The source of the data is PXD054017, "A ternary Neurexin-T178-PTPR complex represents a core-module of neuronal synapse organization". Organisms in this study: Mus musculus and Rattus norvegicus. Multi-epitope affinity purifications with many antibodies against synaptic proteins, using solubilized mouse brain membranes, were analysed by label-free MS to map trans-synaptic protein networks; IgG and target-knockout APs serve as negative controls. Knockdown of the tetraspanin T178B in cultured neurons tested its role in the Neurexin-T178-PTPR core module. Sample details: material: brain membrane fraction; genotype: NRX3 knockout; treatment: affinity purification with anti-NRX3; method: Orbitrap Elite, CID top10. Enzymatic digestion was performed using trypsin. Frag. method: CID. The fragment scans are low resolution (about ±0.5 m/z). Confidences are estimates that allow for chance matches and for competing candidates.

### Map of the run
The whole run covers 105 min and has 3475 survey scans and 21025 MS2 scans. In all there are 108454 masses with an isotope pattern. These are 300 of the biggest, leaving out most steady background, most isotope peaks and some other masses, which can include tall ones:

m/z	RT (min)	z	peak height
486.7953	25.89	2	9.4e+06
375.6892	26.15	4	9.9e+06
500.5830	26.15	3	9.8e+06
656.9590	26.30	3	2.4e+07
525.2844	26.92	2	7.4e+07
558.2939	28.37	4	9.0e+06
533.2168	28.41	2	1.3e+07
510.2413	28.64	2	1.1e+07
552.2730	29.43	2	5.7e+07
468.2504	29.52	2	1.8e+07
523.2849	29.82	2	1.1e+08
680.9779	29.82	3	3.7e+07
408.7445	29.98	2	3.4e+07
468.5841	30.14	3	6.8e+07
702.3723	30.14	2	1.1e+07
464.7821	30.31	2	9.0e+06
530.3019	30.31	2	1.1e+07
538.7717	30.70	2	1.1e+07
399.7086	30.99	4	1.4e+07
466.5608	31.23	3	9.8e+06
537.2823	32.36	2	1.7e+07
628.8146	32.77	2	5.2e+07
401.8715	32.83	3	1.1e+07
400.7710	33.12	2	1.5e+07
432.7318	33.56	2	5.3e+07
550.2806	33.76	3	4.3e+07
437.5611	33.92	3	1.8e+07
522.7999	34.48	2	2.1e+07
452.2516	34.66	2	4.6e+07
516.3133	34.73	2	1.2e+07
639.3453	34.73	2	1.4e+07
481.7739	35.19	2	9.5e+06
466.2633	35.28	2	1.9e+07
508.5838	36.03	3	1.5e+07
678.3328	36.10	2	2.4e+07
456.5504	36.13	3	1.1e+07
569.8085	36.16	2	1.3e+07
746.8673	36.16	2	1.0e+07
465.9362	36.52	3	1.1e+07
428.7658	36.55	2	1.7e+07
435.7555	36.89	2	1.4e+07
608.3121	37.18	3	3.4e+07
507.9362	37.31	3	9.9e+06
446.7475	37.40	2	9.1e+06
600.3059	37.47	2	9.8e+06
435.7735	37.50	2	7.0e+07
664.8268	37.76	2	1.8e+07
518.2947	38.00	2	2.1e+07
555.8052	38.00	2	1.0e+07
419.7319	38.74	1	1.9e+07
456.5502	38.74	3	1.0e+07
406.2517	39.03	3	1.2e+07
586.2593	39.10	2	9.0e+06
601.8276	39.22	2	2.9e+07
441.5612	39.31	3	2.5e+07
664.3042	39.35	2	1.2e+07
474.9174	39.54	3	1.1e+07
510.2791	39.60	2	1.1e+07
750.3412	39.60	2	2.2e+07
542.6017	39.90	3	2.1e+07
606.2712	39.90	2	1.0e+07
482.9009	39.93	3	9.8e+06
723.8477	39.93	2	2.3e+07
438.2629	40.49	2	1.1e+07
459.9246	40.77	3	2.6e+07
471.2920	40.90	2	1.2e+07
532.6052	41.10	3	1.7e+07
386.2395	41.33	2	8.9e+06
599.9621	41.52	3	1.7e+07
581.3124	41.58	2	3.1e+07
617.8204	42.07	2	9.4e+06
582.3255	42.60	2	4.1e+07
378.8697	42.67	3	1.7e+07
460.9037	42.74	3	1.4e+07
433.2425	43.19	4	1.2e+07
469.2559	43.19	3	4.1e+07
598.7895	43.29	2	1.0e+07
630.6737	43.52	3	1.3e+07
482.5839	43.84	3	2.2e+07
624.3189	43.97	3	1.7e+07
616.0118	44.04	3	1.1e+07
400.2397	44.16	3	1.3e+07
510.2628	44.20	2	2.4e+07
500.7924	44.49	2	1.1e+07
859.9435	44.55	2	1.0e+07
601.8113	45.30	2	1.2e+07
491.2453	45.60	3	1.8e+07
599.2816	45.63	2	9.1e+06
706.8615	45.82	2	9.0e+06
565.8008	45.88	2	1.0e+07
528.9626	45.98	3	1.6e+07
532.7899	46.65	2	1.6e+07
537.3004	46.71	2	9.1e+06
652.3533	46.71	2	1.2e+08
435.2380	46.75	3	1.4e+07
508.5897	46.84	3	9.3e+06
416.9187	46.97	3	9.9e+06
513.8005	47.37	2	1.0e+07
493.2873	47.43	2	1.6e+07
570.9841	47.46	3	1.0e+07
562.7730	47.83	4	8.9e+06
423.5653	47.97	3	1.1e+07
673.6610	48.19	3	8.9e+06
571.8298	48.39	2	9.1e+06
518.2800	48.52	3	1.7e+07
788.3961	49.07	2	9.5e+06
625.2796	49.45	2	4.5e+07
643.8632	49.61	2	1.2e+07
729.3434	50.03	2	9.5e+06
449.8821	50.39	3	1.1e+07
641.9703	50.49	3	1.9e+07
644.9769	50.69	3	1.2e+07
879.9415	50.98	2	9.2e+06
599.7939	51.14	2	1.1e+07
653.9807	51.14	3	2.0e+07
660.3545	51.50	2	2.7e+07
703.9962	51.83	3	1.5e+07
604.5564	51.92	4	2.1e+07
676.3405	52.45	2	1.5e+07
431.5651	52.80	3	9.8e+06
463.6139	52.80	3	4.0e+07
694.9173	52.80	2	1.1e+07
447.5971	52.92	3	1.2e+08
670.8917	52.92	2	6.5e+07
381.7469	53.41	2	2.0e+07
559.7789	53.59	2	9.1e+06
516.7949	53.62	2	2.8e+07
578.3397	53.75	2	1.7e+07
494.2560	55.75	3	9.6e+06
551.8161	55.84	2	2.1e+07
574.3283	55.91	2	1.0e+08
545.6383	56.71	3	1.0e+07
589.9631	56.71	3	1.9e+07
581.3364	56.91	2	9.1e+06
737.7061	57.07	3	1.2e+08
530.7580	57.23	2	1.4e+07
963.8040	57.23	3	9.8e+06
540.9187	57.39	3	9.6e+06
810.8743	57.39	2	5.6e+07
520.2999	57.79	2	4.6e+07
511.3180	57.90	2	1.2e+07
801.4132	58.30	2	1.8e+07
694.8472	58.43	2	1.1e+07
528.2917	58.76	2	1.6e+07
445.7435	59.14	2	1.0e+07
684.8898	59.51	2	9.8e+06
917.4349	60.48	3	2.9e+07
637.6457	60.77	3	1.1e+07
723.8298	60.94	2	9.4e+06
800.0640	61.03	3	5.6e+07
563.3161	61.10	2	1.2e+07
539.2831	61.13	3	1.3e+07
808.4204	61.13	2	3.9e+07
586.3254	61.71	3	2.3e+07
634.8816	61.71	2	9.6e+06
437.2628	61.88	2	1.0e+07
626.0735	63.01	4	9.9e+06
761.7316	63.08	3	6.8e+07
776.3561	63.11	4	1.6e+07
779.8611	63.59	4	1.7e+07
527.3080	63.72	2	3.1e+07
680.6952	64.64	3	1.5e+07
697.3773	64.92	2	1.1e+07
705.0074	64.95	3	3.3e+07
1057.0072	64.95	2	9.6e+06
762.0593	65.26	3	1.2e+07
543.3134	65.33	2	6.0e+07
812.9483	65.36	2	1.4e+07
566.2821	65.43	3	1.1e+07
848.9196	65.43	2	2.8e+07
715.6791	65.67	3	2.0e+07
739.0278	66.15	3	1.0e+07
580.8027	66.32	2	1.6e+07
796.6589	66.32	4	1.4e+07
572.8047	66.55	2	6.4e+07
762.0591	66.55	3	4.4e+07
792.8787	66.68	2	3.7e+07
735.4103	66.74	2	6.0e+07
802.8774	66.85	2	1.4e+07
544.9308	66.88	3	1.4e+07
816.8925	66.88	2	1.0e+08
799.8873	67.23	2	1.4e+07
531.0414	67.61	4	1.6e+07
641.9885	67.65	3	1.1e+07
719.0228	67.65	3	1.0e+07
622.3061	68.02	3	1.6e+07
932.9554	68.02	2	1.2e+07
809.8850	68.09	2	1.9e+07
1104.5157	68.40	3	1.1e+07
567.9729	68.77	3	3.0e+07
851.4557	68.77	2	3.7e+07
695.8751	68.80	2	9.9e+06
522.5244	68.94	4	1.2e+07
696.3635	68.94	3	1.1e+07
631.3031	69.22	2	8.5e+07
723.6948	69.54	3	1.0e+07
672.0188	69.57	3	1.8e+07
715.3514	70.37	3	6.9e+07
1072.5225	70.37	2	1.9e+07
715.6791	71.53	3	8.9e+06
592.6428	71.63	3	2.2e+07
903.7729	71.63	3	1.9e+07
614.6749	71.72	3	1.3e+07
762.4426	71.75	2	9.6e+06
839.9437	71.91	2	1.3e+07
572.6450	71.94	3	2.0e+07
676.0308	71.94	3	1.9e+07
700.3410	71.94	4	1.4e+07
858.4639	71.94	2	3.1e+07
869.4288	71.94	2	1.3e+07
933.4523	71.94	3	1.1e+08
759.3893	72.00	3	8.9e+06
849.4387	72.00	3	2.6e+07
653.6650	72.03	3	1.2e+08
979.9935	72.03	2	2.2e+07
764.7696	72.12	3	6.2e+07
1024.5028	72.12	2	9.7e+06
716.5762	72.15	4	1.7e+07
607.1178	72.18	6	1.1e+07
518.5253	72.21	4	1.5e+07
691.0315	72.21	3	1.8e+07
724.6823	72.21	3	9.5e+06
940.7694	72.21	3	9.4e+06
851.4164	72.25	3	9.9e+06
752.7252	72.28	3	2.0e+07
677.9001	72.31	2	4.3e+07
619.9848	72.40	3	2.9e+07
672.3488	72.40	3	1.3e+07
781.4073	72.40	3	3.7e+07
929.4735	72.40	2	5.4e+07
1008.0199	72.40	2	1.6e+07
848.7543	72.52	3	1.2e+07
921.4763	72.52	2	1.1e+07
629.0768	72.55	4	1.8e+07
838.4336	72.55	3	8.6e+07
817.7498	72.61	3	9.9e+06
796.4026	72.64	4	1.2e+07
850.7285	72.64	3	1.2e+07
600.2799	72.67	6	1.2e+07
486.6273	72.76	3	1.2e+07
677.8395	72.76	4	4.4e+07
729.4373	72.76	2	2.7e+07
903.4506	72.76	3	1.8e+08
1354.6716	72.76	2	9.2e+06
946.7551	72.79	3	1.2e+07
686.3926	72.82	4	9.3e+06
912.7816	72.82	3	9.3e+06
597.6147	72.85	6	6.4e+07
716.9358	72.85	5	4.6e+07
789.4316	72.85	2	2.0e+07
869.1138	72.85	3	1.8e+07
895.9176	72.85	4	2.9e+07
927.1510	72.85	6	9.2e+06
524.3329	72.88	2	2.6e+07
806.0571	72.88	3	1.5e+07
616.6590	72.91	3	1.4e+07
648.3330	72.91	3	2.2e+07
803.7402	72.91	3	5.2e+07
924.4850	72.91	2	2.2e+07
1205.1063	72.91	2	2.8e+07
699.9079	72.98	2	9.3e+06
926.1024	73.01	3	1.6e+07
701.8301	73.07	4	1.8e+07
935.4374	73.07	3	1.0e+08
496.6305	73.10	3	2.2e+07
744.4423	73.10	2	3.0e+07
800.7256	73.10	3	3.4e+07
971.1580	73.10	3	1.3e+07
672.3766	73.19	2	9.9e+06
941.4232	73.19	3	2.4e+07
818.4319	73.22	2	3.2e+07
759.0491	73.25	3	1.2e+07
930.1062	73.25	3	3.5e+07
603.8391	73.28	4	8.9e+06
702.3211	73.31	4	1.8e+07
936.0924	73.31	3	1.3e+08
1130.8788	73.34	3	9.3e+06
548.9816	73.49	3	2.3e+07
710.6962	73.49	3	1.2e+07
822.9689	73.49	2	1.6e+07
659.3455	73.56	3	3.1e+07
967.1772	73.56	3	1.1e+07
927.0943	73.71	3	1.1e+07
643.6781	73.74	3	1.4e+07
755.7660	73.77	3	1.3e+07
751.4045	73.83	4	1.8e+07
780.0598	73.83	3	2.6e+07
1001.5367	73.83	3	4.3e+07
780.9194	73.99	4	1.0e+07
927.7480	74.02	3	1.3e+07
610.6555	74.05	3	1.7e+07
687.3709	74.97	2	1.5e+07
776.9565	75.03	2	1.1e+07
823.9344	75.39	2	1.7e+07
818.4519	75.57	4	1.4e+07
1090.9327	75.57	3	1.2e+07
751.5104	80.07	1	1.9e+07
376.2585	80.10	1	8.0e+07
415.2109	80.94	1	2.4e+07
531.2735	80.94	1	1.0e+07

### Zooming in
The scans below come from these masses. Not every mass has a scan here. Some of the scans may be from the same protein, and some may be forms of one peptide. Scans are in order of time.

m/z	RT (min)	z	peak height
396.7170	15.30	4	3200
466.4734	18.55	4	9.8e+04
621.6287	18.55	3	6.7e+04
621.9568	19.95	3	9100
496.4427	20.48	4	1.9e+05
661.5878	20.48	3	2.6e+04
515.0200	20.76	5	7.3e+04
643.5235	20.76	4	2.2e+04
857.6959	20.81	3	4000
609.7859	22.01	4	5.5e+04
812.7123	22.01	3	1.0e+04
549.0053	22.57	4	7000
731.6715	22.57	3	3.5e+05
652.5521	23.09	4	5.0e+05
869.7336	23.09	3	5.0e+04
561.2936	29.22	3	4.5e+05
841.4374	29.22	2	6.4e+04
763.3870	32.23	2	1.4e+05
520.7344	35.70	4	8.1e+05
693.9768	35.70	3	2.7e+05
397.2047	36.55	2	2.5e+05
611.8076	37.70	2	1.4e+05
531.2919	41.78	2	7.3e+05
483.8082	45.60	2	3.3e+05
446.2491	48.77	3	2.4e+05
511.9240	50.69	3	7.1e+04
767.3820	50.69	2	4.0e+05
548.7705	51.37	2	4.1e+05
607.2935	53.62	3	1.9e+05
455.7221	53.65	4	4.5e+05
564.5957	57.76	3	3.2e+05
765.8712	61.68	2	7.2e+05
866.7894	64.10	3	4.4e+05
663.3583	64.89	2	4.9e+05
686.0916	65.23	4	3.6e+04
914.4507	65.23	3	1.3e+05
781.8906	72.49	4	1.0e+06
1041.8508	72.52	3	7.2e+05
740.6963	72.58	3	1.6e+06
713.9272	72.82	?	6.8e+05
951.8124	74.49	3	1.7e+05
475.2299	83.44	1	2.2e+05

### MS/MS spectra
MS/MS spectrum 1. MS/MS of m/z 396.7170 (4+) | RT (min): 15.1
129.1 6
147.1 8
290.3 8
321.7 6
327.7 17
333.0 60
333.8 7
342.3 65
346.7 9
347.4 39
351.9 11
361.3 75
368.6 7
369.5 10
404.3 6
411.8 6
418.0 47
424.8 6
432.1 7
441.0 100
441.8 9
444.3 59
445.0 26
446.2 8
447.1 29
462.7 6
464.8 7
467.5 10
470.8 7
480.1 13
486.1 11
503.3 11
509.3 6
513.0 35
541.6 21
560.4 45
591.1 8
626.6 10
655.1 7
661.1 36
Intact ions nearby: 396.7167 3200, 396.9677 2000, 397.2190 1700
Peptide candidates:
  RRHENPPHGVASVK 0.99
Fragment ions:
y1+: 147.1
b4++: 290.3
y3+: 333.0
b8+++: 342.3
b5++: 347.4
b9+++: 361.3
y4+: 404.3
b11+++: 418.0
y12+++: 424.8
b7++: 444.3
y9++: 446.2
b12+++: 447.1
b13+++: 480.1
y5+ or y10++: 503.3
b8++: 513.0
b9++: 541.6
y6+: 560.4
b10++: 591.1
b11++: 626.6

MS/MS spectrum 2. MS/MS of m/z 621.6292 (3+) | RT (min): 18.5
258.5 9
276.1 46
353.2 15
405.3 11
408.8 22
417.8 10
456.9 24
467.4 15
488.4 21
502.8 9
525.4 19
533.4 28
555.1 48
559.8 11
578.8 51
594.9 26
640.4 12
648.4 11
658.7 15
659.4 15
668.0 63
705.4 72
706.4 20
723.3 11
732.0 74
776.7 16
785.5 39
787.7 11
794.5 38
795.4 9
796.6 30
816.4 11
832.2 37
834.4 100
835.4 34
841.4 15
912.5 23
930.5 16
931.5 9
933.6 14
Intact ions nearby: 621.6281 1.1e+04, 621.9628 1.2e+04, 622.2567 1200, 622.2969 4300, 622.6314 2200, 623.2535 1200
Peptide candidates:
  EAAEKESNAVEGDKETR 0.99
Fragment ions:
y2+: 276.1
y6++: 353.2
y3+: 405.3
y7++: 417.8
b9-H2O++: 456.9
y8++: 467.4
y13+++: 488.4
y9++: 502.8
y4+: 533.4
y15+++: 555.1
y10++: 559.8
y16+++: 578.8
y5+: 648.4
y12++: 668.0
y6+: 705.4
y6+ isotope: 706.4
y13++: 732.0
b15-H2O++: 785.5
b15++: 794.5
y14++: 796.6
y7-H2O+: 816.4
y15++: 832.2
y7+: 834.4
y7+ isotope: 835.4
b8-H2O+: 841.4
b9+: 930.5
b9+ isotope: 931.5
y8+: 933.6

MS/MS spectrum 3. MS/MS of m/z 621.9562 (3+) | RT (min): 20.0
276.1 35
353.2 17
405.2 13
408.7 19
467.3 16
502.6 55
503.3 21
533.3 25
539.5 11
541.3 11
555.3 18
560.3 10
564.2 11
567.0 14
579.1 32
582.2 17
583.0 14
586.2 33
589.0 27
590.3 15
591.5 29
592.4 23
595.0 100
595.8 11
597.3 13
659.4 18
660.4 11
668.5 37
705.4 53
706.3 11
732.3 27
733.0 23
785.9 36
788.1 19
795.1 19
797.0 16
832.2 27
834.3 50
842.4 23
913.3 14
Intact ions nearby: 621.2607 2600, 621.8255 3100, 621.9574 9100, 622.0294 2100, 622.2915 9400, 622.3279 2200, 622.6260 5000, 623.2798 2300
Relative to scan 2, this peptide measures about 0.98 Da heavier. Recurring here: that scan's y6++, y7+, y8++, y9++, y12++, y13++, y14++ and y16+++.
Peptide candidates:
  EAAEKESN[Deamidated]AVEGDKETR 0.95
Fragment ions:
y2+: 276.1
y6++: 353.2
y3+: 405.2
y8++: 467.3
y9++: 502.6
y4+: 533.3
y10++: 560.3
b16+++: 564.2
y16+++: 579.1
y12++: 668.5
y6+: 705.4
y6+ isotope: 706.3
y13++: 732.3
b15-H2O++: 785.9
b15++: 795.1
y14++: 797.0
y7+: 834.3
b9-H2O+: 913.3

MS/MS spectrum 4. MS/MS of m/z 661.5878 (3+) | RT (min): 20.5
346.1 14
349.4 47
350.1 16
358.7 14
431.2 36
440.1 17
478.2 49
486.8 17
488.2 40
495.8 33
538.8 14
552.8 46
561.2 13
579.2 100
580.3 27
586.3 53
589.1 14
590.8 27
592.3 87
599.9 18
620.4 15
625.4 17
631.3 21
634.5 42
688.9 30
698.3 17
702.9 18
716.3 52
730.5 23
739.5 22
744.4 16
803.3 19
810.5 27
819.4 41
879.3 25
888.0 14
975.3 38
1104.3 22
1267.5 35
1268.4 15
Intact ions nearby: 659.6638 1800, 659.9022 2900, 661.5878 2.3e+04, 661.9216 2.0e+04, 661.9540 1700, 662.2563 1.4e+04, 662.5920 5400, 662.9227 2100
Peptide candidates:
  [Gln->pyro-Glu]-QPHC[Carbamidomethyl]C[Carbamidomethyl]HGDEYHTESSR 0.99
Fragment ions:
b3+: 346.1
y6++: 358.7
y11+++ or y7++: 440.1
y4+: 478.2
b8++: 488.2
b9++: 552.8
y5-H2O+: 561.2
y5+: 579.2
y5+ isotope: 580.3
y10++: 590.8
y14+++: 592.3
b10-H2O++: 625.4
b10++: 634.5
y6-H2O+: 698.3
b11++: 702.9
y6+: 716.3
y12++: 739.5
b12-H2O++: 744.4
b6+: 803.3
y13-H2O++: 810.5
y13++: 819.4
y7+: 879.3
y14++: 888.0
b8+: 975.3
b9+: 1104.3
b10+: 1267.5
b10+ isotope: 1268.4

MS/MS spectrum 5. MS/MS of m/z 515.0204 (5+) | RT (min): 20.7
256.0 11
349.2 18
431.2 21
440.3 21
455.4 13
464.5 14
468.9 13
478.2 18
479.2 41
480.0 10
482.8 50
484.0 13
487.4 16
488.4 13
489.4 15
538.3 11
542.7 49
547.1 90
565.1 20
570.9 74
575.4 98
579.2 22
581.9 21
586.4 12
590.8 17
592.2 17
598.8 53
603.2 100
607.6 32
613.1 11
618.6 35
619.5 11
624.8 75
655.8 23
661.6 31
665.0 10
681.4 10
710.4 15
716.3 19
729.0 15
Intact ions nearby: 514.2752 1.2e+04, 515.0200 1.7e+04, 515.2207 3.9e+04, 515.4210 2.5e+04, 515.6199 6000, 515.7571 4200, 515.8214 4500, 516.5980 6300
Compared with scan 4, this peptide measures about 588.32 Da heavier. Shared peaks include that scan's y4+, y5+, y6+ and y10++.
Peptide candidates:
  GSELGKQPHC[Carbamidomethyl]C[Carbamidomethyl]HGDEYHTESSR 0.99
Fragment ions:
b3-H2O+: 256.0
y3+: 349.2
y7++ or y11+++: 440.3
y4+: 478.2
y5+: 579.2
y10++: 590.8
y15+++: 624.8
y6+: 716.3

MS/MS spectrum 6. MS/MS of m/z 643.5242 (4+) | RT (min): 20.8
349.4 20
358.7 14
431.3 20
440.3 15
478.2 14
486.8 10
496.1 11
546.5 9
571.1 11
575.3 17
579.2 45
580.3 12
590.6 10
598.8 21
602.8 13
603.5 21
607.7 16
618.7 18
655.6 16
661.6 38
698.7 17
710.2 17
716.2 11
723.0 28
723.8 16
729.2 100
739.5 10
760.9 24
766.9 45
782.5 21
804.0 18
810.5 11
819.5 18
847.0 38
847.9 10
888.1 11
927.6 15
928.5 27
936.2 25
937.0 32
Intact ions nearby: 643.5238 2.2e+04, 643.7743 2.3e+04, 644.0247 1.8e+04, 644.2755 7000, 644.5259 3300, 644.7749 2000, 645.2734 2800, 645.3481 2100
The same neutral mass as scan 5, in a different charge state and at about the same time. The peaks in common include scan 5's y4+, y5+ and y6+.
Peptide candidates:
  GSELGKQPHC[Carbamidomethyl]C[Carbamidomethyl]HGDEYHTESSR 0.99
Fragment ions:
y6++: 358.7
y7++ or y11+++: 440.3
y4+: 478.2
y5+: 579.2
y5+ isotope: 580.3
y17+++: 710.2
y6+: 716.2
y18+++: 729.2
y12++: 739.5
y19+++: 766.9
b14++: 782.5
y13++: 819.5
b15++: 847.0
y14++: 888.1
b16++: 928.5
y15++: 936.2

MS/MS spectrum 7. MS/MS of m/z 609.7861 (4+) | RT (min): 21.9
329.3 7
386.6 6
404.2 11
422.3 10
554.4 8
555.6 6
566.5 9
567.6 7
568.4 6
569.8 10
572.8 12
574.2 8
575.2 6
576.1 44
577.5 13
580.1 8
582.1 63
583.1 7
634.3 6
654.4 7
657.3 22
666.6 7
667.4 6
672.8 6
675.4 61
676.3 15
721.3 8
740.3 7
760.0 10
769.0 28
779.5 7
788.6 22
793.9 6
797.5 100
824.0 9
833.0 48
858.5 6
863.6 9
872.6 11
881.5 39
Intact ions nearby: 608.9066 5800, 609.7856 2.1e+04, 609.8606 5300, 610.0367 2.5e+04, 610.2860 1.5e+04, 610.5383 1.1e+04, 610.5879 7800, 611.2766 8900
Peptide candidates:
  DKTSATAPAGGEQDRTESTETGAR 0.90
Fragment ions:
y4+: 404.2
b9++: 422.3
y10++: 554.4
b17+++: 572.8
y6+: 634.3
b7-H2O+: 657.3
b7+: 675.4
b7+ isotope: 676.3
y7+: 721.3
y13++: 740.3
y14-H2O++: 760.0
y14++: 769.0
y15-H2O++: 788.6
b16++: 793.9
y15++: 797.5
y16-H2O++: 824.0
y16++: 833.0
b17++: 858.5
y17++: 881.5

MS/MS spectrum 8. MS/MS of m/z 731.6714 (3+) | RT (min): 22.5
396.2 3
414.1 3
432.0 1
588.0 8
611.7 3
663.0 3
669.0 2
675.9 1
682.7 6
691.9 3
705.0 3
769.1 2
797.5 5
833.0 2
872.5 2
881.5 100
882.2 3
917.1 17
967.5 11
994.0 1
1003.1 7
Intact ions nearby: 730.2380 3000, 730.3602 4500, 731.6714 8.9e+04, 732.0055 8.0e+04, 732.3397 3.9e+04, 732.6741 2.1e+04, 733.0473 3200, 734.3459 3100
Against scan 7, the neutral mass is about 243.12 Da lighter. Shared peaks include that scan's y15++, y16++ and y17++.
Peptide candidates:
  TSATAPAGGEQDRTESTETGAR 0.90
Fragment ions:
b5-H2O+: 414.1
y17+++: 588.0
y15++: 797.5
y16++: 833.0
y17++: 881.5
y18++: 917.1
y19++: 967.5
y20++: 1003.1

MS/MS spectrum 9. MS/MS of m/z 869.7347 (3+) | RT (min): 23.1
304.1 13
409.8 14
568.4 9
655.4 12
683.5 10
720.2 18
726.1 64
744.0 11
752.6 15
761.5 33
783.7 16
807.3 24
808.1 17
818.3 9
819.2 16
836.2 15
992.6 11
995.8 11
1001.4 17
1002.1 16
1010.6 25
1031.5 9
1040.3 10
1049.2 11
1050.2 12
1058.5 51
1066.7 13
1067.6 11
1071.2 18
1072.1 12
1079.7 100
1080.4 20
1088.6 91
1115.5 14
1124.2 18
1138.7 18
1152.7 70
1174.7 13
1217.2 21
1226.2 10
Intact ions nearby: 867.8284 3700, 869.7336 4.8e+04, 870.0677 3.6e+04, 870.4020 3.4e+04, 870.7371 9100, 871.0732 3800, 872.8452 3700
Compared with scan 8, this peptide measures about 414.19 Da heavier. Shifted by that mass, divided by the ion's charge: that scan's y16++ to 1040.3 (y19++ here), y17++ to 1088.6 (y20++ here), y18++ to 1124.2 (y21++ here), y19++ to 1174.7 (y22++ here).
Peptide candidates:
  TSATAPAGGEQDRTESTETGAREER 0.90
Fragment ions:
y2+: 304.1
y7++: 409.8
y10++: 568.4
y12++: 683.5
y20+++ or b22+++: 726.1
y13++: 761.5
y22+++: 783.7
y23+++: 807.3
y7+: 818.3
y14++: 819.2
y24+++: 836.2
y19++: 1040.3
y20++: 1088.6
y21++: 1124.2
b23++: 1152.7
y22++: 1174.7
b24++: 1217.2

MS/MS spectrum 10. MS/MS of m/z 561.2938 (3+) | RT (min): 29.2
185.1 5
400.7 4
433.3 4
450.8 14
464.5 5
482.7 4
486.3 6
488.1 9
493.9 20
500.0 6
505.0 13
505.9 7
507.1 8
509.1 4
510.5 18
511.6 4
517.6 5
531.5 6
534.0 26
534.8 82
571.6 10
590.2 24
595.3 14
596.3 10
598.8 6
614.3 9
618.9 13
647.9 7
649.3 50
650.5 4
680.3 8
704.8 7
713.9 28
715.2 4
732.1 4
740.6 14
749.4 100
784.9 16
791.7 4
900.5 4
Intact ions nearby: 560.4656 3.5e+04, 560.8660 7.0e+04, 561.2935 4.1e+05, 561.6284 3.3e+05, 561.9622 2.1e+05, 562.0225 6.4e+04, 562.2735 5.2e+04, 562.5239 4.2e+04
Peptide candidates:
  LAAETQPAPNASPMKR 0.99
Fragment ions:
b2+: 185.1
y8++: 450.8
y4+: 531.5
y10++: 534.8
y11-H2O++: 590.2
y11++: 598.8
b6+: 614.3
y12++: 649.3
y13++: 713.9
y14-H2O++: 740.6
y14++: 749.4
y15++: 784.9
y8+: 900.5

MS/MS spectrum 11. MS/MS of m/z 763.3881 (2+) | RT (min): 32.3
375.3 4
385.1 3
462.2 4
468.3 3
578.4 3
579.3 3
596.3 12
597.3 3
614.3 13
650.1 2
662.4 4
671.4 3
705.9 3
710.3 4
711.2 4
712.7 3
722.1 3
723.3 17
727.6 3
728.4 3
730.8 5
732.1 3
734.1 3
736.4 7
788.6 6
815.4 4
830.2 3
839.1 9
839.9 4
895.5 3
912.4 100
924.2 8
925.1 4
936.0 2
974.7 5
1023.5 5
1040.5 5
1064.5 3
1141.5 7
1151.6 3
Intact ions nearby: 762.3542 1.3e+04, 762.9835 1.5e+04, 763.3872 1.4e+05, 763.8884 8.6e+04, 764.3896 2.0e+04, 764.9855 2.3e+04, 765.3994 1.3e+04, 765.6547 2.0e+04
Compared with scan 10, the neutral mass is about 156.10 Da lighter. The peaks in common include scan 10's b6+. Moved by the same mass, divided by the ion's charge: that scan's y4+ to 375.3 (y3+ here), y14++ to 671.4 (y13++ here).
Peptide candidates:
  LAAETQPAPNASPMK 0.99
Fragment ions:
y3+: 375.3
b4+: 385.1
y4+: 462.2
b5-H2O+: 468.3
b6-H2O+: 596.3
b6+: 614.3
y13++: 671.4
y8+: 815.4
y9-NH3+: 895.5
y9+: 912.4
y10-NH3+: 1023.5
y10+: 1040.5
b11+: 1064.5
y11+: 1141.5
b12+: 1151.6

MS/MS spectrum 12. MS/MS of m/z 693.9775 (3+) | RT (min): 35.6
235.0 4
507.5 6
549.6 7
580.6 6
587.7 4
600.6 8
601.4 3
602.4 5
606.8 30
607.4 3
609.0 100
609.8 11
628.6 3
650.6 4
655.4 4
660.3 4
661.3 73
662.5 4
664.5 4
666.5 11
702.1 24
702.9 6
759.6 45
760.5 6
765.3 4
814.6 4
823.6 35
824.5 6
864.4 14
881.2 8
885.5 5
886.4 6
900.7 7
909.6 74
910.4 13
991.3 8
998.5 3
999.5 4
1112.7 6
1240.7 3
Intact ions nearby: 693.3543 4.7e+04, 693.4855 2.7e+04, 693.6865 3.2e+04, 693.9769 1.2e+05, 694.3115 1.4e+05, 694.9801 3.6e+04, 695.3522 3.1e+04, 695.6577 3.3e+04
Peptide candidates:
  VYGDKDADGFYRGETC[Carbamidomethyl]AR 0.99
Fragment ions:
a2+: 235.0
y9++: 580.6
b11-H2O++: 607.4
y10++: 609.0
b6-H2O+: 660.3
y17+++ or b6-NH3+: 661.3
y11++: 666.5
y12++: 702.1
y13++: 759.6
y14++: 823.6
b8+: 864.4
y15++: 881.2
y16++: 909.6
y17++: 991.3

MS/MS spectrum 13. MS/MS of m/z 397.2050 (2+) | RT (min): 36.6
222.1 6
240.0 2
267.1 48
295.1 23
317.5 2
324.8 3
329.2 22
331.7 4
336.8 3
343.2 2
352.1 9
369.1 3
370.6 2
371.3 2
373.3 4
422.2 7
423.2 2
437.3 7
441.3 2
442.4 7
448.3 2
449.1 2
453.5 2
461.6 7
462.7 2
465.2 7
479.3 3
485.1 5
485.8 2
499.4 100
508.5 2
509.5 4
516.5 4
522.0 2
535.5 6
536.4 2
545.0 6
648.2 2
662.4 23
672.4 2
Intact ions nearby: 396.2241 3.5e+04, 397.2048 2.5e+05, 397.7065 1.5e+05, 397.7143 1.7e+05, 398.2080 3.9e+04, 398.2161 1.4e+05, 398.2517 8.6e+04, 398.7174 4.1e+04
Peptide candidates:
  MYGLGPR 0.99
Fragment ions:
a2+: 267.1
b2+: 295.1
y3+: 329.2
b3+: 352.1
y4+: 442.4
b4+: 465.2
y5+: 499.4
y6+: 662.4

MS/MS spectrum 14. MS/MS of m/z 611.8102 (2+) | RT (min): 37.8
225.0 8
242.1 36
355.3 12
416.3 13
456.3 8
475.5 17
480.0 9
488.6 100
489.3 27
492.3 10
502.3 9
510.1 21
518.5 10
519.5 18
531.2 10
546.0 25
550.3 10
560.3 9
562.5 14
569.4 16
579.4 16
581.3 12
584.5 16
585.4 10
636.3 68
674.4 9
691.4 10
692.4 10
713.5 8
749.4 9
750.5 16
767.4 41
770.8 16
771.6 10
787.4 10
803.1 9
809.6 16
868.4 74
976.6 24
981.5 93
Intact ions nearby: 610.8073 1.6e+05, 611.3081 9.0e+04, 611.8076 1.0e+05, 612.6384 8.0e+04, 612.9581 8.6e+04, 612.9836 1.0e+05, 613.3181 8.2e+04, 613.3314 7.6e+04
Peptide candidates:
  IQITMGSTESR 0.99
Fragment ions:
b2+: 242.1
b3+: 355.3
b4+: 456.3
y4+: 492.3
b5-H2O+: 569.4
y5+: 579.4
y6+: 636.3
y7+: 767.4
y8+: 868.4
y9+: 981.5

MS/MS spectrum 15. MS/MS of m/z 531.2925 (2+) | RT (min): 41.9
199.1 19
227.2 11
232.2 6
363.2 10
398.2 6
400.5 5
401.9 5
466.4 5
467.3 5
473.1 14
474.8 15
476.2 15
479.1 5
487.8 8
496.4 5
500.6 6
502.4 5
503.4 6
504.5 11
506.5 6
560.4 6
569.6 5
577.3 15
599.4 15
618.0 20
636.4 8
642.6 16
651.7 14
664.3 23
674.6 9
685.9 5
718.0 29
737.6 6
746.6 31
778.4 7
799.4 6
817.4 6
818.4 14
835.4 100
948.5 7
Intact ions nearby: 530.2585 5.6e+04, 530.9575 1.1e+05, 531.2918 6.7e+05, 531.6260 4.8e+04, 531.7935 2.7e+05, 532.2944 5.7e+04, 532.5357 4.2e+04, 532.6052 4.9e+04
Peptide candidates:
  ILGNSTLMGR 0.99
Fragment ions:
a2+: 199.1
b2+: 227.2
y2+: 232.2
y3+: 363.2
b4+: 398.2
y9++: 474.8
y4+: 476.2
y5+: 577.3
y6+: 664.3
y7+: 778.4
y8-H2O+: 817.4
y8-NH3+: 818.4
y8+: 835.4
y9+: 948.5

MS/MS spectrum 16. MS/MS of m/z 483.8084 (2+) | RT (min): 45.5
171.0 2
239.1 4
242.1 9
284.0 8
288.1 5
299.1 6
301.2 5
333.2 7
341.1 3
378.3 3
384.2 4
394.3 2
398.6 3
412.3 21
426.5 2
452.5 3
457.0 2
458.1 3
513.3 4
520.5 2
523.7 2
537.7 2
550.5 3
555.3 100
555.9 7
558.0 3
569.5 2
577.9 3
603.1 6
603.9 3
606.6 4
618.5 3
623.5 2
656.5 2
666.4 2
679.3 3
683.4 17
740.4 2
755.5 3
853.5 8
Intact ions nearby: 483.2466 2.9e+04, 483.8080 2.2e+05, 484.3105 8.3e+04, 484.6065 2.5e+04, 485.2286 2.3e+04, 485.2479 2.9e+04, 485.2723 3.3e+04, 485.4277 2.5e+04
Peptide candidates:
  IGLQPAVLR 0.99
Fragment ions:
b2+: 171.0
y2+: 288.1
a4+: 384.2
b4-H2O+: 394.3
b4+: 412.3
y5+: 555.3
y6-NH3+: 666.4
b7+: 679.3
y6+: 683.4
y8+: 853.5

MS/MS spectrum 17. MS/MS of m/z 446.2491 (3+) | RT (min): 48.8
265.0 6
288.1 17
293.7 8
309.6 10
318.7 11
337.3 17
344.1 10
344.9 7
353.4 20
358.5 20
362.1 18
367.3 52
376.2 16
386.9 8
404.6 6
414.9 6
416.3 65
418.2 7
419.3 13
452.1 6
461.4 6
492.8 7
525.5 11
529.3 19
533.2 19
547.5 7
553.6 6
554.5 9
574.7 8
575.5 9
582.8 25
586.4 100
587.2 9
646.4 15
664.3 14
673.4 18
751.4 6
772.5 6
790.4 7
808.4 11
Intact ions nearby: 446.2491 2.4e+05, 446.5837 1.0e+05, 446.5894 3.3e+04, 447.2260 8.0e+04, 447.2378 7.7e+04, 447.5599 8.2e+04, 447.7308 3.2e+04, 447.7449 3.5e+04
Peptide candidates:
  EGHINLSGLQLR 0.99
Fragment ions:
y2+: 288.1
y5++: 293.7
y6++: 337.3
b7-H2O++: 367.3
b7++: 376.2
b8++: 404.6
y3+: 416.3
b4-H2O+: 419.3
b9++: 461.4
b10++: 525.5
y4+: 529.3
b5-H2O+: 533.2
y5+: 586.4
y5+ isotope: 587.2
b6+: 664.3
y6+: 673.4
b7+: 751.4
b8-H2O+: 790.4
b8+: 808.4

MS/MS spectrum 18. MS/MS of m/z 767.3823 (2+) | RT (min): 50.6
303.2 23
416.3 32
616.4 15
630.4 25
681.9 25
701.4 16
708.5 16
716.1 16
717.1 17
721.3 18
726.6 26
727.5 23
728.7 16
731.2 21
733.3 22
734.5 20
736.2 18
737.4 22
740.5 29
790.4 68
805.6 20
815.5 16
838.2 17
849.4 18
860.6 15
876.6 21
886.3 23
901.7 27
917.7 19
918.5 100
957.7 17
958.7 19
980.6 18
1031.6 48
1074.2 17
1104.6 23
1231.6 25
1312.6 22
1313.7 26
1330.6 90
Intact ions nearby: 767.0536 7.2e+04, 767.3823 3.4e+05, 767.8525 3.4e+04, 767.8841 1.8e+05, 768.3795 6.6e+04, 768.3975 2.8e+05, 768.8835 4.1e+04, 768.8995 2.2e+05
Peptide candidates:
  GNSDELQC[Carbamidomethyl]TLLVGK 0.99
Fragment ions:
y3+: 303.2
y4+: 416.3
b6+: 616.4
y6+: 630.4
y12++: 681.9
y7+: 790.4
b8-H2O+: 886.3
y8+: 918.5
y9+: 1031.6
b11+: 1231.6
b12-H2O+: 1312.6
b12-NH3+: 1313.7
b12+: 1330.6

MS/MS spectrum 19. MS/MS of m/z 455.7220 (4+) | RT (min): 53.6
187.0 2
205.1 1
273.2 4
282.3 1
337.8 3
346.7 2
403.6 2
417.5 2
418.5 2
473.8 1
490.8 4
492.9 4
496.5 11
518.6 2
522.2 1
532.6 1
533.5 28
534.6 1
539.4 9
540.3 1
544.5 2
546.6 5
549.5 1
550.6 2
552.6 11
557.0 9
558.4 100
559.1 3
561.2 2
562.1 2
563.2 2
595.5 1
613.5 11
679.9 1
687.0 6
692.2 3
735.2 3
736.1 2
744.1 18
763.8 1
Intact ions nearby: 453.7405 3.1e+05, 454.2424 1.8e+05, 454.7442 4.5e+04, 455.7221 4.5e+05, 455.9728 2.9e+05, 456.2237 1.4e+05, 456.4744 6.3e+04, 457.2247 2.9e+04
Peptide candidates:
  FGENFIKYEEEMRK 0.99
Fragment ions:
y5++: 346.7
y7++: 492.9
y11+++: 496.5
y12-H2O+++: 533.5
y12+++: 539.4
y8++: 557.0
y13+++: 558.4
y9++: 613.5
y10++: 687.0
y5+: 692.2
y11++: 744.1

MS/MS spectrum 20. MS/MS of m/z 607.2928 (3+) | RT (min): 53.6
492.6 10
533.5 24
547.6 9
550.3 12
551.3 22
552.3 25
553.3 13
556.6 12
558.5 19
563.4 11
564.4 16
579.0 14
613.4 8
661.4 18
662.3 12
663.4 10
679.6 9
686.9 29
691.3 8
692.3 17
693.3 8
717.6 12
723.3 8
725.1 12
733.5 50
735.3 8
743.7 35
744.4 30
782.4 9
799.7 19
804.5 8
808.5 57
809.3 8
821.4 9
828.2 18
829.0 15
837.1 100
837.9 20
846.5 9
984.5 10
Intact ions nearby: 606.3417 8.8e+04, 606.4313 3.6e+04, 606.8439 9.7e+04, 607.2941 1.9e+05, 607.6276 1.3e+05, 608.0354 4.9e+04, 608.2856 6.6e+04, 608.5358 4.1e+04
The same neutral mass as scan 19, in a different charge state and at about the same time. Shared peaks include that scan's y5+, y9++, y10++ and y11++.
Peptide candidates:
  FGENFIKYEEEMRK 0.99
Fragment ions:
y4+: 563.4
y9++: 613.4
y10++: 686.9
b6-NH3+: 691.3
y5+: 692.3
y5+ isotope: 693.3
y11++: 743.7
y12++: 808.5
y6+: 821.4
y13++: 837.1
y7+: 984.5

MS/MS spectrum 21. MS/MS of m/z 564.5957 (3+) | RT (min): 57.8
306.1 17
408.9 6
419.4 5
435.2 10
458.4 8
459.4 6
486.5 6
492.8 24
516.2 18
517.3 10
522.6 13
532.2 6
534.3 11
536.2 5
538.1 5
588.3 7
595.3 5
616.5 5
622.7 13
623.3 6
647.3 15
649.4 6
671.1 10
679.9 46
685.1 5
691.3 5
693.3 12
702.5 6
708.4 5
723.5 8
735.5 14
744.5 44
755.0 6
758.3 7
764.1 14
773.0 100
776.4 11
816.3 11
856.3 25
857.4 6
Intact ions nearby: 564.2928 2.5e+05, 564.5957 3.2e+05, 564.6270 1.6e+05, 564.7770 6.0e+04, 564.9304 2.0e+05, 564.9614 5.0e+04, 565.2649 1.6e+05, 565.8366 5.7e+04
Compared with scan 20, the neutral mass is about 128.09 Da lighter. Shifted by that mass, divided by the ion's charge: scan 20's y4+ to 435.2 (y3+ here), y6+ to 693.3 (y5+ here), y7+ to 856.3 (y6+ here), y10++ to 622.7 (y9++ here), y11++ to 679.9 (y10++ here).
Peptide candidates:
  FGENFIKYEEEMR 0.99
Fragment ions:
y2+: 306.1
y3+: 435.2
y7++: 492.8
b5+: 595.3
y9++: 622.7
y10++: 679.9
b6-NH3+: 691.3
y5+: 693.3
b6+: 708.4
y11-H2O++: 735.5
y11++: 744.5
y12-H2O++: 764.1
y12++: 773.0
y6+: 856.3
y6+ isotope: 857.4

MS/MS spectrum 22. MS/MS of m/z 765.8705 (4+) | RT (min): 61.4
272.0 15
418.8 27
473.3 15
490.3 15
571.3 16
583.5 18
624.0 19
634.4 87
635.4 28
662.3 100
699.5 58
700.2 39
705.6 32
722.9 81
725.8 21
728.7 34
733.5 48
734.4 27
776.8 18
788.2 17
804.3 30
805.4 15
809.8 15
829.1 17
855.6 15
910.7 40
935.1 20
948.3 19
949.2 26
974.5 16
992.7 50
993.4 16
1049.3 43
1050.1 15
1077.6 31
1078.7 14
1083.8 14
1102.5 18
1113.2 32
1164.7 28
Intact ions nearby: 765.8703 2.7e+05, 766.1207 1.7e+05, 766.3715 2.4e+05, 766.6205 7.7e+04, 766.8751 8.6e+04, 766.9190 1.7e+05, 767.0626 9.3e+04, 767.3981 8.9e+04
Peptide candidates:
  SRNDLIHAEEGEDRFVDLC[Carbamidomethyl]AVGSPFAR 0.99
Fragment ions:
b7++: 418.8
b4+: 473.3
y4+: 490.3
b10++: 583.5
b16+++: 624.0
y6+: 634.4
y6+ isotope: 635.4
b17+++: 662.3
b6+: 699.5
y7+: 733.5
y7+ isotope: 734.4
b20+++: 776.8
y21+++: 788.2
b21+++: 809.8
b22+++: 829.1
y15++: 855.6
b16++: 935.1
b17++: 992.7
b18++: 1049.3
y10+: 1077.6
y10+ isotope: 1078.7
y20++: 1113.2
b20++: 1164.7

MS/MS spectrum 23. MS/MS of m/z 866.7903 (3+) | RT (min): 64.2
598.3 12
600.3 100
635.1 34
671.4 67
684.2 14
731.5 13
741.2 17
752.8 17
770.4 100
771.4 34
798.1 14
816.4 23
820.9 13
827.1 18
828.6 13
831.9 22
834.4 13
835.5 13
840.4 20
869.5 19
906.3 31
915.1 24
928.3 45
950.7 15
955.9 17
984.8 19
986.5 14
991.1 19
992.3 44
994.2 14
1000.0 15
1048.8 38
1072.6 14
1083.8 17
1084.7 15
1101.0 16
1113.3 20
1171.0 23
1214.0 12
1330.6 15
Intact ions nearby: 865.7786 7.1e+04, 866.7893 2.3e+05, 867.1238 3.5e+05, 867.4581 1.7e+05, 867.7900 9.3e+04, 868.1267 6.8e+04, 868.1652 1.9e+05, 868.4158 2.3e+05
Peptide candidates:
  GNSDELQC[Carbamidomethyl]TLLVGKDVVVAPSQLR 0.99
Fragment ions:
b6-H2O+: 598.3
y5+: 600.3
y12++: 635.1
y6+: 671.4
y14++: 741.2
y7+: 770.4
y7+ isotope: 771.4
y8+: 869.5
b17++: 915.1
y17++: 928.3
b19-H2O++: 991.1
y18++: 992.3
b19++: 1000.0
y19++ or b20++: 1048.8
y10+ or b21-NH3++: 1083.8
y20++: 1113.3
y21++: 1171.0
y22++: 1214.0
b12+: 1330.6

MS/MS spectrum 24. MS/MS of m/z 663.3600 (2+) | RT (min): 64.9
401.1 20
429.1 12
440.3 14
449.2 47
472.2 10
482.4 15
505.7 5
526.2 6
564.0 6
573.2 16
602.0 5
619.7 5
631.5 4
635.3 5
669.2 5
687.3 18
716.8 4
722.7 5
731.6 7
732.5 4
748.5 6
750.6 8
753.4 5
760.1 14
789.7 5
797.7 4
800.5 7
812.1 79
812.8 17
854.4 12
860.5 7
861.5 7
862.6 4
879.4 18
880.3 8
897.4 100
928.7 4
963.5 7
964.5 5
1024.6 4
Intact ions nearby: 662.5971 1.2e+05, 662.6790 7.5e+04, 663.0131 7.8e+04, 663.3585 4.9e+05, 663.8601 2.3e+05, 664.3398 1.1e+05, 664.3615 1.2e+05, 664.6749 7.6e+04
Peptide candidates:
  [Gln->pyro-Glu]-QGFLPLNTPVEK 0.99
Fragment ions:
a4+ or y7++: 401.1
b4+: 429.1
y8-H2O++: 440.3
y8++: 449.2
y4+: 472.2
b5+: 526.2
y5+: 573.2
y6-H2O+: 669.2
y6+: 687.3
b7+: 753.4
y7+: 800.5
b8+: 854.4
y8-H2O+: 879.4
y8-H2O+ isotope: 880.3
y8+: 897.4

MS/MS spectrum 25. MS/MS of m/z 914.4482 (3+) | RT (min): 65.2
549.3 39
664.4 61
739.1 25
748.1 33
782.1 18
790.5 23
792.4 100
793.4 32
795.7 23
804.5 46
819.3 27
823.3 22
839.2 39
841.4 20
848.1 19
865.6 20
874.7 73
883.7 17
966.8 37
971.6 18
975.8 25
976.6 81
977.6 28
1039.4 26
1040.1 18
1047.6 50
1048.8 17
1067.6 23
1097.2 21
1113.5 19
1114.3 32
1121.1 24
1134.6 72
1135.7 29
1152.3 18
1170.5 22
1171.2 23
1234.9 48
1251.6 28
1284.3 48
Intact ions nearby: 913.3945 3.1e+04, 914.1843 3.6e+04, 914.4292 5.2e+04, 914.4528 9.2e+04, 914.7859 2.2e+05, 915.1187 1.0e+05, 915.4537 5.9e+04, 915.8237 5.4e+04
Peptide candidates:
  IANC[Carbamidomethyl]NLHNQSVGEGISAAIQDFQVR 0.99
Fragment ions:
y4+: 549.3
y5+: 664.4
b14++: 748.1
y6+: 792.4
y6+ isotope: 793.4
y15++ or b15-H2O++: 795.7
b15++: 804.5
b7+: 823.3
y16++: 839.2
b16++: 848.1
b17++: 883.7
b19++: 975.8
y8+: 976.6
y8+ isotope: 977.6
b20++: 1039.4
y9+: 1047.6
b21++: 1097.2
y10+: 1134.6
y10+ isotope: 1135.7
b22++: 1170.5
b23++: 1234.9
b11+: 1251.6
b24++: 1284.3

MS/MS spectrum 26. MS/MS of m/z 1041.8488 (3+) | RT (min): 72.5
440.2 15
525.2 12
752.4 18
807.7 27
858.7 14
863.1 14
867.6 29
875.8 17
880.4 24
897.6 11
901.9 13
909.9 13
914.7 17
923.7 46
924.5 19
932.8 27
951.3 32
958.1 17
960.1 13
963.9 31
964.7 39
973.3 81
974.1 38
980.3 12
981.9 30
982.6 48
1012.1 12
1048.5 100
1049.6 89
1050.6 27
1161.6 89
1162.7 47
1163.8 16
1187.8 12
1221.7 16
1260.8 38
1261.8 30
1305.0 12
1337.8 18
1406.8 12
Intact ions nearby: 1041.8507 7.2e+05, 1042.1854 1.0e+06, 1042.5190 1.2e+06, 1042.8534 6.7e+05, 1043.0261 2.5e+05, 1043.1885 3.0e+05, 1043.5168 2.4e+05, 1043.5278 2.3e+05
Peptide candidates:
  GTGMIGYFGHSLGQDQTIVLPAQGMIEFR 0.90
Fragment ions:
y9++: 525.2
y6+: 752.4
b17++: 875.8
y7+: 880.4
y16++: 923.7
b18++: 932.8
y8+: 951.3
b19++: 981.9
y9+: 1048.5
y10+: 1161.6
y10+ isotope: 1162.7
b12+: 1221.7
y11+: 1260.8
y11+ isotope: 1261.8

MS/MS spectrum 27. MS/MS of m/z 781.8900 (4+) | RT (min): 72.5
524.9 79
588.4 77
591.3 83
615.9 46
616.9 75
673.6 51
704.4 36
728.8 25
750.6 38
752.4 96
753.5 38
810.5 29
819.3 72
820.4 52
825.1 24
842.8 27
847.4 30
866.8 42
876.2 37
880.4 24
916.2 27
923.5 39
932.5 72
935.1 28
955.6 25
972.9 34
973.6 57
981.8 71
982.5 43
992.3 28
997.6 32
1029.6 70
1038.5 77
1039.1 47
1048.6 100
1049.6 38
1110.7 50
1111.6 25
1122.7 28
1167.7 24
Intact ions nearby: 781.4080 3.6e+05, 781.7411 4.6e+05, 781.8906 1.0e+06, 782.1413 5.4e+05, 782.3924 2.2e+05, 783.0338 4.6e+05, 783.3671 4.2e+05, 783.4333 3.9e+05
Peptide candidates:
  GTGMIGYFGHSLGQDQTIVLPAQGMIEFR picked at isotope +1 0.90
Fragment ions:
y6+: 752.4
y6+ isotope: 753.5
b17++: 876.2
y7+: 880.4
y16++: 923.5
b18++: 932.5
b19++: 981.8
b20++: 1038.5
y9+: 1048.6
y9+ isotope: 1049.6
b22++: 1122.7

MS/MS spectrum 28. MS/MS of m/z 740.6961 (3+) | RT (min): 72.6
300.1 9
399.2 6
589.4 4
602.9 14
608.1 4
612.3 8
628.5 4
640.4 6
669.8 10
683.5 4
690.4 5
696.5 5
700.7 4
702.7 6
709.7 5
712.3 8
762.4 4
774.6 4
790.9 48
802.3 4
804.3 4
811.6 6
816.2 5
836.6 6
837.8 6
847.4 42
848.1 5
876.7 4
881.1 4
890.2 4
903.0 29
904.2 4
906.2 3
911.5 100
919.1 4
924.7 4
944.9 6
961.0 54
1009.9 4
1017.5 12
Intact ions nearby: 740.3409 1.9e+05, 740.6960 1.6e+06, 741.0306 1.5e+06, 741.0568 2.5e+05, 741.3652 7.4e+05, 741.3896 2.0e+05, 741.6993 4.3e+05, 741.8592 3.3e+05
Peptide candidates:
  DALVQLIEDYGEGDIEERR 0.99
Fragment ions:
b3+: 300.1
b4+: 399.2
y4+: 589.4
y10++: 612.3
b6+: 640.4
y11++: 669.8
y13++: 790.9
y14++: 847.4
b16++: 881.1
y15++: 911.5
y16++: 961.0
y17++: 1017.5

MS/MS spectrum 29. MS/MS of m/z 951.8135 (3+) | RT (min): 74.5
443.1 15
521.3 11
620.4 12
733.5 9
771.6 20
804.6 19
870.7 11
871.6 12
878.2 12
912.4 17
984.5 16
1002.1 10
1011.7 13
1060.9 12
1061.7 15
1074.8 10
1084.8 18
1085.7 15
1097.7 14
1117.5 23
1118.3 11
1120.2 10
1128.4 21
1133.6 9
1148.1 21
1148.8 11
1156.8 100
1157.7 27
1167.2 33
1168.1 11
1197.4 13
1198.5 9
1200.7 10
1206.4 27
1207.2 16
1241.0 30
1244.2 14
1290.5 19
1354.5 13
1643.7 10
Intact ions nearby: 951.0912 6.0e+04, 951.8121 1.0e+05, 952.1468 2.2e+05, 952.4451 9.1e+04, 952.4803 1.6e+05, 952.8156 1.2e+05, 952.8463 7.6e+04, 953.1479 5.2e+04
Peptide candidates:
  C[Pyro-carbamidomethyl]VAEVGSFEHNLTTDLLNHLVFVQK 0.70
Fragment ions:
b4+: 443.1
y4+: 521.3
y5+: 620.4
y6+: 733.5
y20+++: 771.6
y21+++: 804.6
y7+ or b16-NH3++: 870.7
y15++: 878.2
y8+: 984.5
y17-H2O++: 1002.1
b19++: 1060.9
y18++: 1084.8
y9+: 1097.7
b20++: 1117.5
y19++: 1128.4
y20++: 1156.8
b21++: 1167.2
y21-H2O++: 1197.4
y21++: 1206.4
b22++: 1241.0
b23++: 1290.5
b24++: 1354.5
b15+: 1643.7

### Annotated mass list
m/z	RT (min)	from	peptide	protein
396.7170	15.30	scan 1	RRHENPPHGVASVK	Bltp1
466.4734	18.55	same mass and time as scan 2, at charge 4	EAAEKESNAVEGDKETR	Cacna1b
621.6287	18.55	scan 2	EAAEKESNAVEGDKETR	Cacna1b
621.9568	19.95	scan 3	EAAEKESN[Deamidated]AVEGDKETR	Cacna1b
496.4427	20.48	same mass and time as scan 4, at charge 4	[Gln->pyro-Glu]-QPHC[Carbamidomethyl]C[Carbamidomethyl]HGDEYHTESSR	Rimbp2
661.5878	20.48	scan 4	[Gln->pyro-Glu]-QPHC[Carbamidomethyl]C[Carbamidomethyl]HGDEYHTESSR	Rimbp2
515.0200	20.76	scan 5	GSELGKQPHC[Carbamidomethyl]C[Carbamidomethyl]HGDEYHTESSR	Rimbp2
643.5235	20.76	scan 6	GSELGKQPHC[Carbamidomethyl]C[Carbamidomethyl]HGDEYHTESSR	Rimbp2
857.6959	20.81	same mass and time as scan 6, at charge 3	GSELGKQPHC[Carbamidomethyl]C[Carbamidomethyl]HGDEYHTESSR	Rimbp2
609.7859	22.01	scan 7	DKTSATAPAGGEQDRTESTETGAR	Cacna1b
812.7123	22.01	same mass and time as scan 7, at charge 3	DKTSATAPAGGEQDRTESTETGAR	Cacna1b
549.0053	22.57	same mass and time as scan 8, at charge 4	TSATAPAGGEQDRTESTETGAR	Cacna1b
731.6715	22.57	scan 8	TSATAPAGGEQDRTESTETGAR	Cacna1b
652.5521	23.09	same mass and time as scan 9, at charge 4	TSATAPAGGEQDRTESTETGAREER	Cacna1b
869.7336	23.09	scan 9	TSATAPAGGEQDRTESTETGAREER	Cacna1b
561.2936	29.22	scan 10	LAAETQPAPNASPMKR	Cacna1b
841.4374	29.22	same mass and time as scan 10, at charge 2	LAAETQPAPNASPMKR	Cacna1b
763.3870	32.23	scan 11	LAAETQPAPNASPMK	Cacna1b
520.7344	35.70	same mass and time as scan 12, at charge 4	VYGDKDADGFYRGETC[Carbamidomethyl]AR	Rimbp2
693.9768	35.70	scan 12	VYGDKDADGFYRGETC[Carbamidomethyl]AR	Rimbp2
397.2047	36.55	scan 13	MYGLGPR	Cacna1b
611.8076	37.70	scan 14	IQITMGSTESR	Bltp1
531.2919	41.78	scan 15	ILGNSTLMGR	Rimbp2
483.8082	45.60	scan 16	IGLQPAVLR	Bltp1
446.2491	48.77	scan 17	EGHINLSGLQLR	Bltp1
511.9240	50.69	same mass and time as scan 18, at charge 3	GNSDELQC[Carbamidomethyl]TLLVGK	Rimbp2
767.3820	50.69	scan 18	GNSDELQC[Carbamidomethyl]TLLVGK	Rimbp2
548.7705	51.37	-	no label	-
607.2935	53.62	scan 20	FGENFIKYEEEMRK	Purg
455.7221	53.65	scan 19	FGENFIKYEEEMRK	Purg
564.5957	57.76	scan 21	FGENFIKYEEEMR	Purg
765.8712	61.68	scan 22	SRNDLIHAEEGEDRFVDLC[Carbamidomethyl]AVGSPFAR	Cacna1b
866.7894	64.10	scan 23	GNSDELQC[Carbamidomethyl]TLLVGKDVVVAPSQLR	Rimbp2
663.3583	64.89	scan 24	[Gln->pyro-Glu]-QGFLPLNTPVEK	Rimbp2
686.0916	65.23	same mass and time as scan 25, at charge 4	IANC[Carbamidomethyl]NLHNQSVGEGISAAIQDFQVR	Bltp1
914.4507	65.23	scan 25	IANC[Carbamidomethyl]NLHNQSVGEGISAAIQDFQVR	Bltp1
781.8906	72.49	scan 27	GTGMIGYFGHSLGQDQTIVLPAQGMIEFR picked at isotope +1	Purg
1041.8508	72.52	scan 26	GTGMIGYFGHSLGQDQTIVLPAQGMIEFR	Purg
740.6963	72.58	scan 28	DALVQLIEDYGEGDIEERR	Purg
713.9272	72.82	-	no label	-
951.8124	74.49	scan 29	C[Pyro-carbamidomethyl]VAEVGSFEHNLTTDLLNHLVFVQK (uncertain)	Bltp1, if the peptide is right
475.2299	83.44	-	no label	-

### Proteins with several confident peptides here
- Scans 1, 14, 16, 17 and 25: 5 peptides of Bridge-like lipid transfer protein family member 1 (Bltp1, A2AAE1, Mus musculus). These scans cover residues 882-893, 1020-1044, 1055-1063, 4494-4504 and 4743-4756 of its 5005 residues. Scan 29 may belong here too.
- Scans 2, 3, 7, 8, 9, 10, 11, 13 and 22: 8 peptides of Voltage-dependent N-type calcium channel subunit alpha-1B (Cacna1b, O55017, Mus musculus). These scans cover residues 424-450, 533-539, 858-884, 991-1007 and 1996-2011 of its 2327 residues.
- Scans 4, 5, 6, 12, 15, 18, 23 and 24: 7 peptides of RIMS-binding protein 2 (Rimbp2, Q80U40, Mus musculus). These scans cover residues 389-412, 744-765, 804-813, 905-922 and 948-959 of its 1072 residues.
- Scans 19, 20, 21, 26, 27 and 28: 4 peptides of Purine-rich element-binding protein gamma (Purg, Q8R4E6, Mus musculus). These scans cover residues 208-255 and 313-326 of its 350 residues.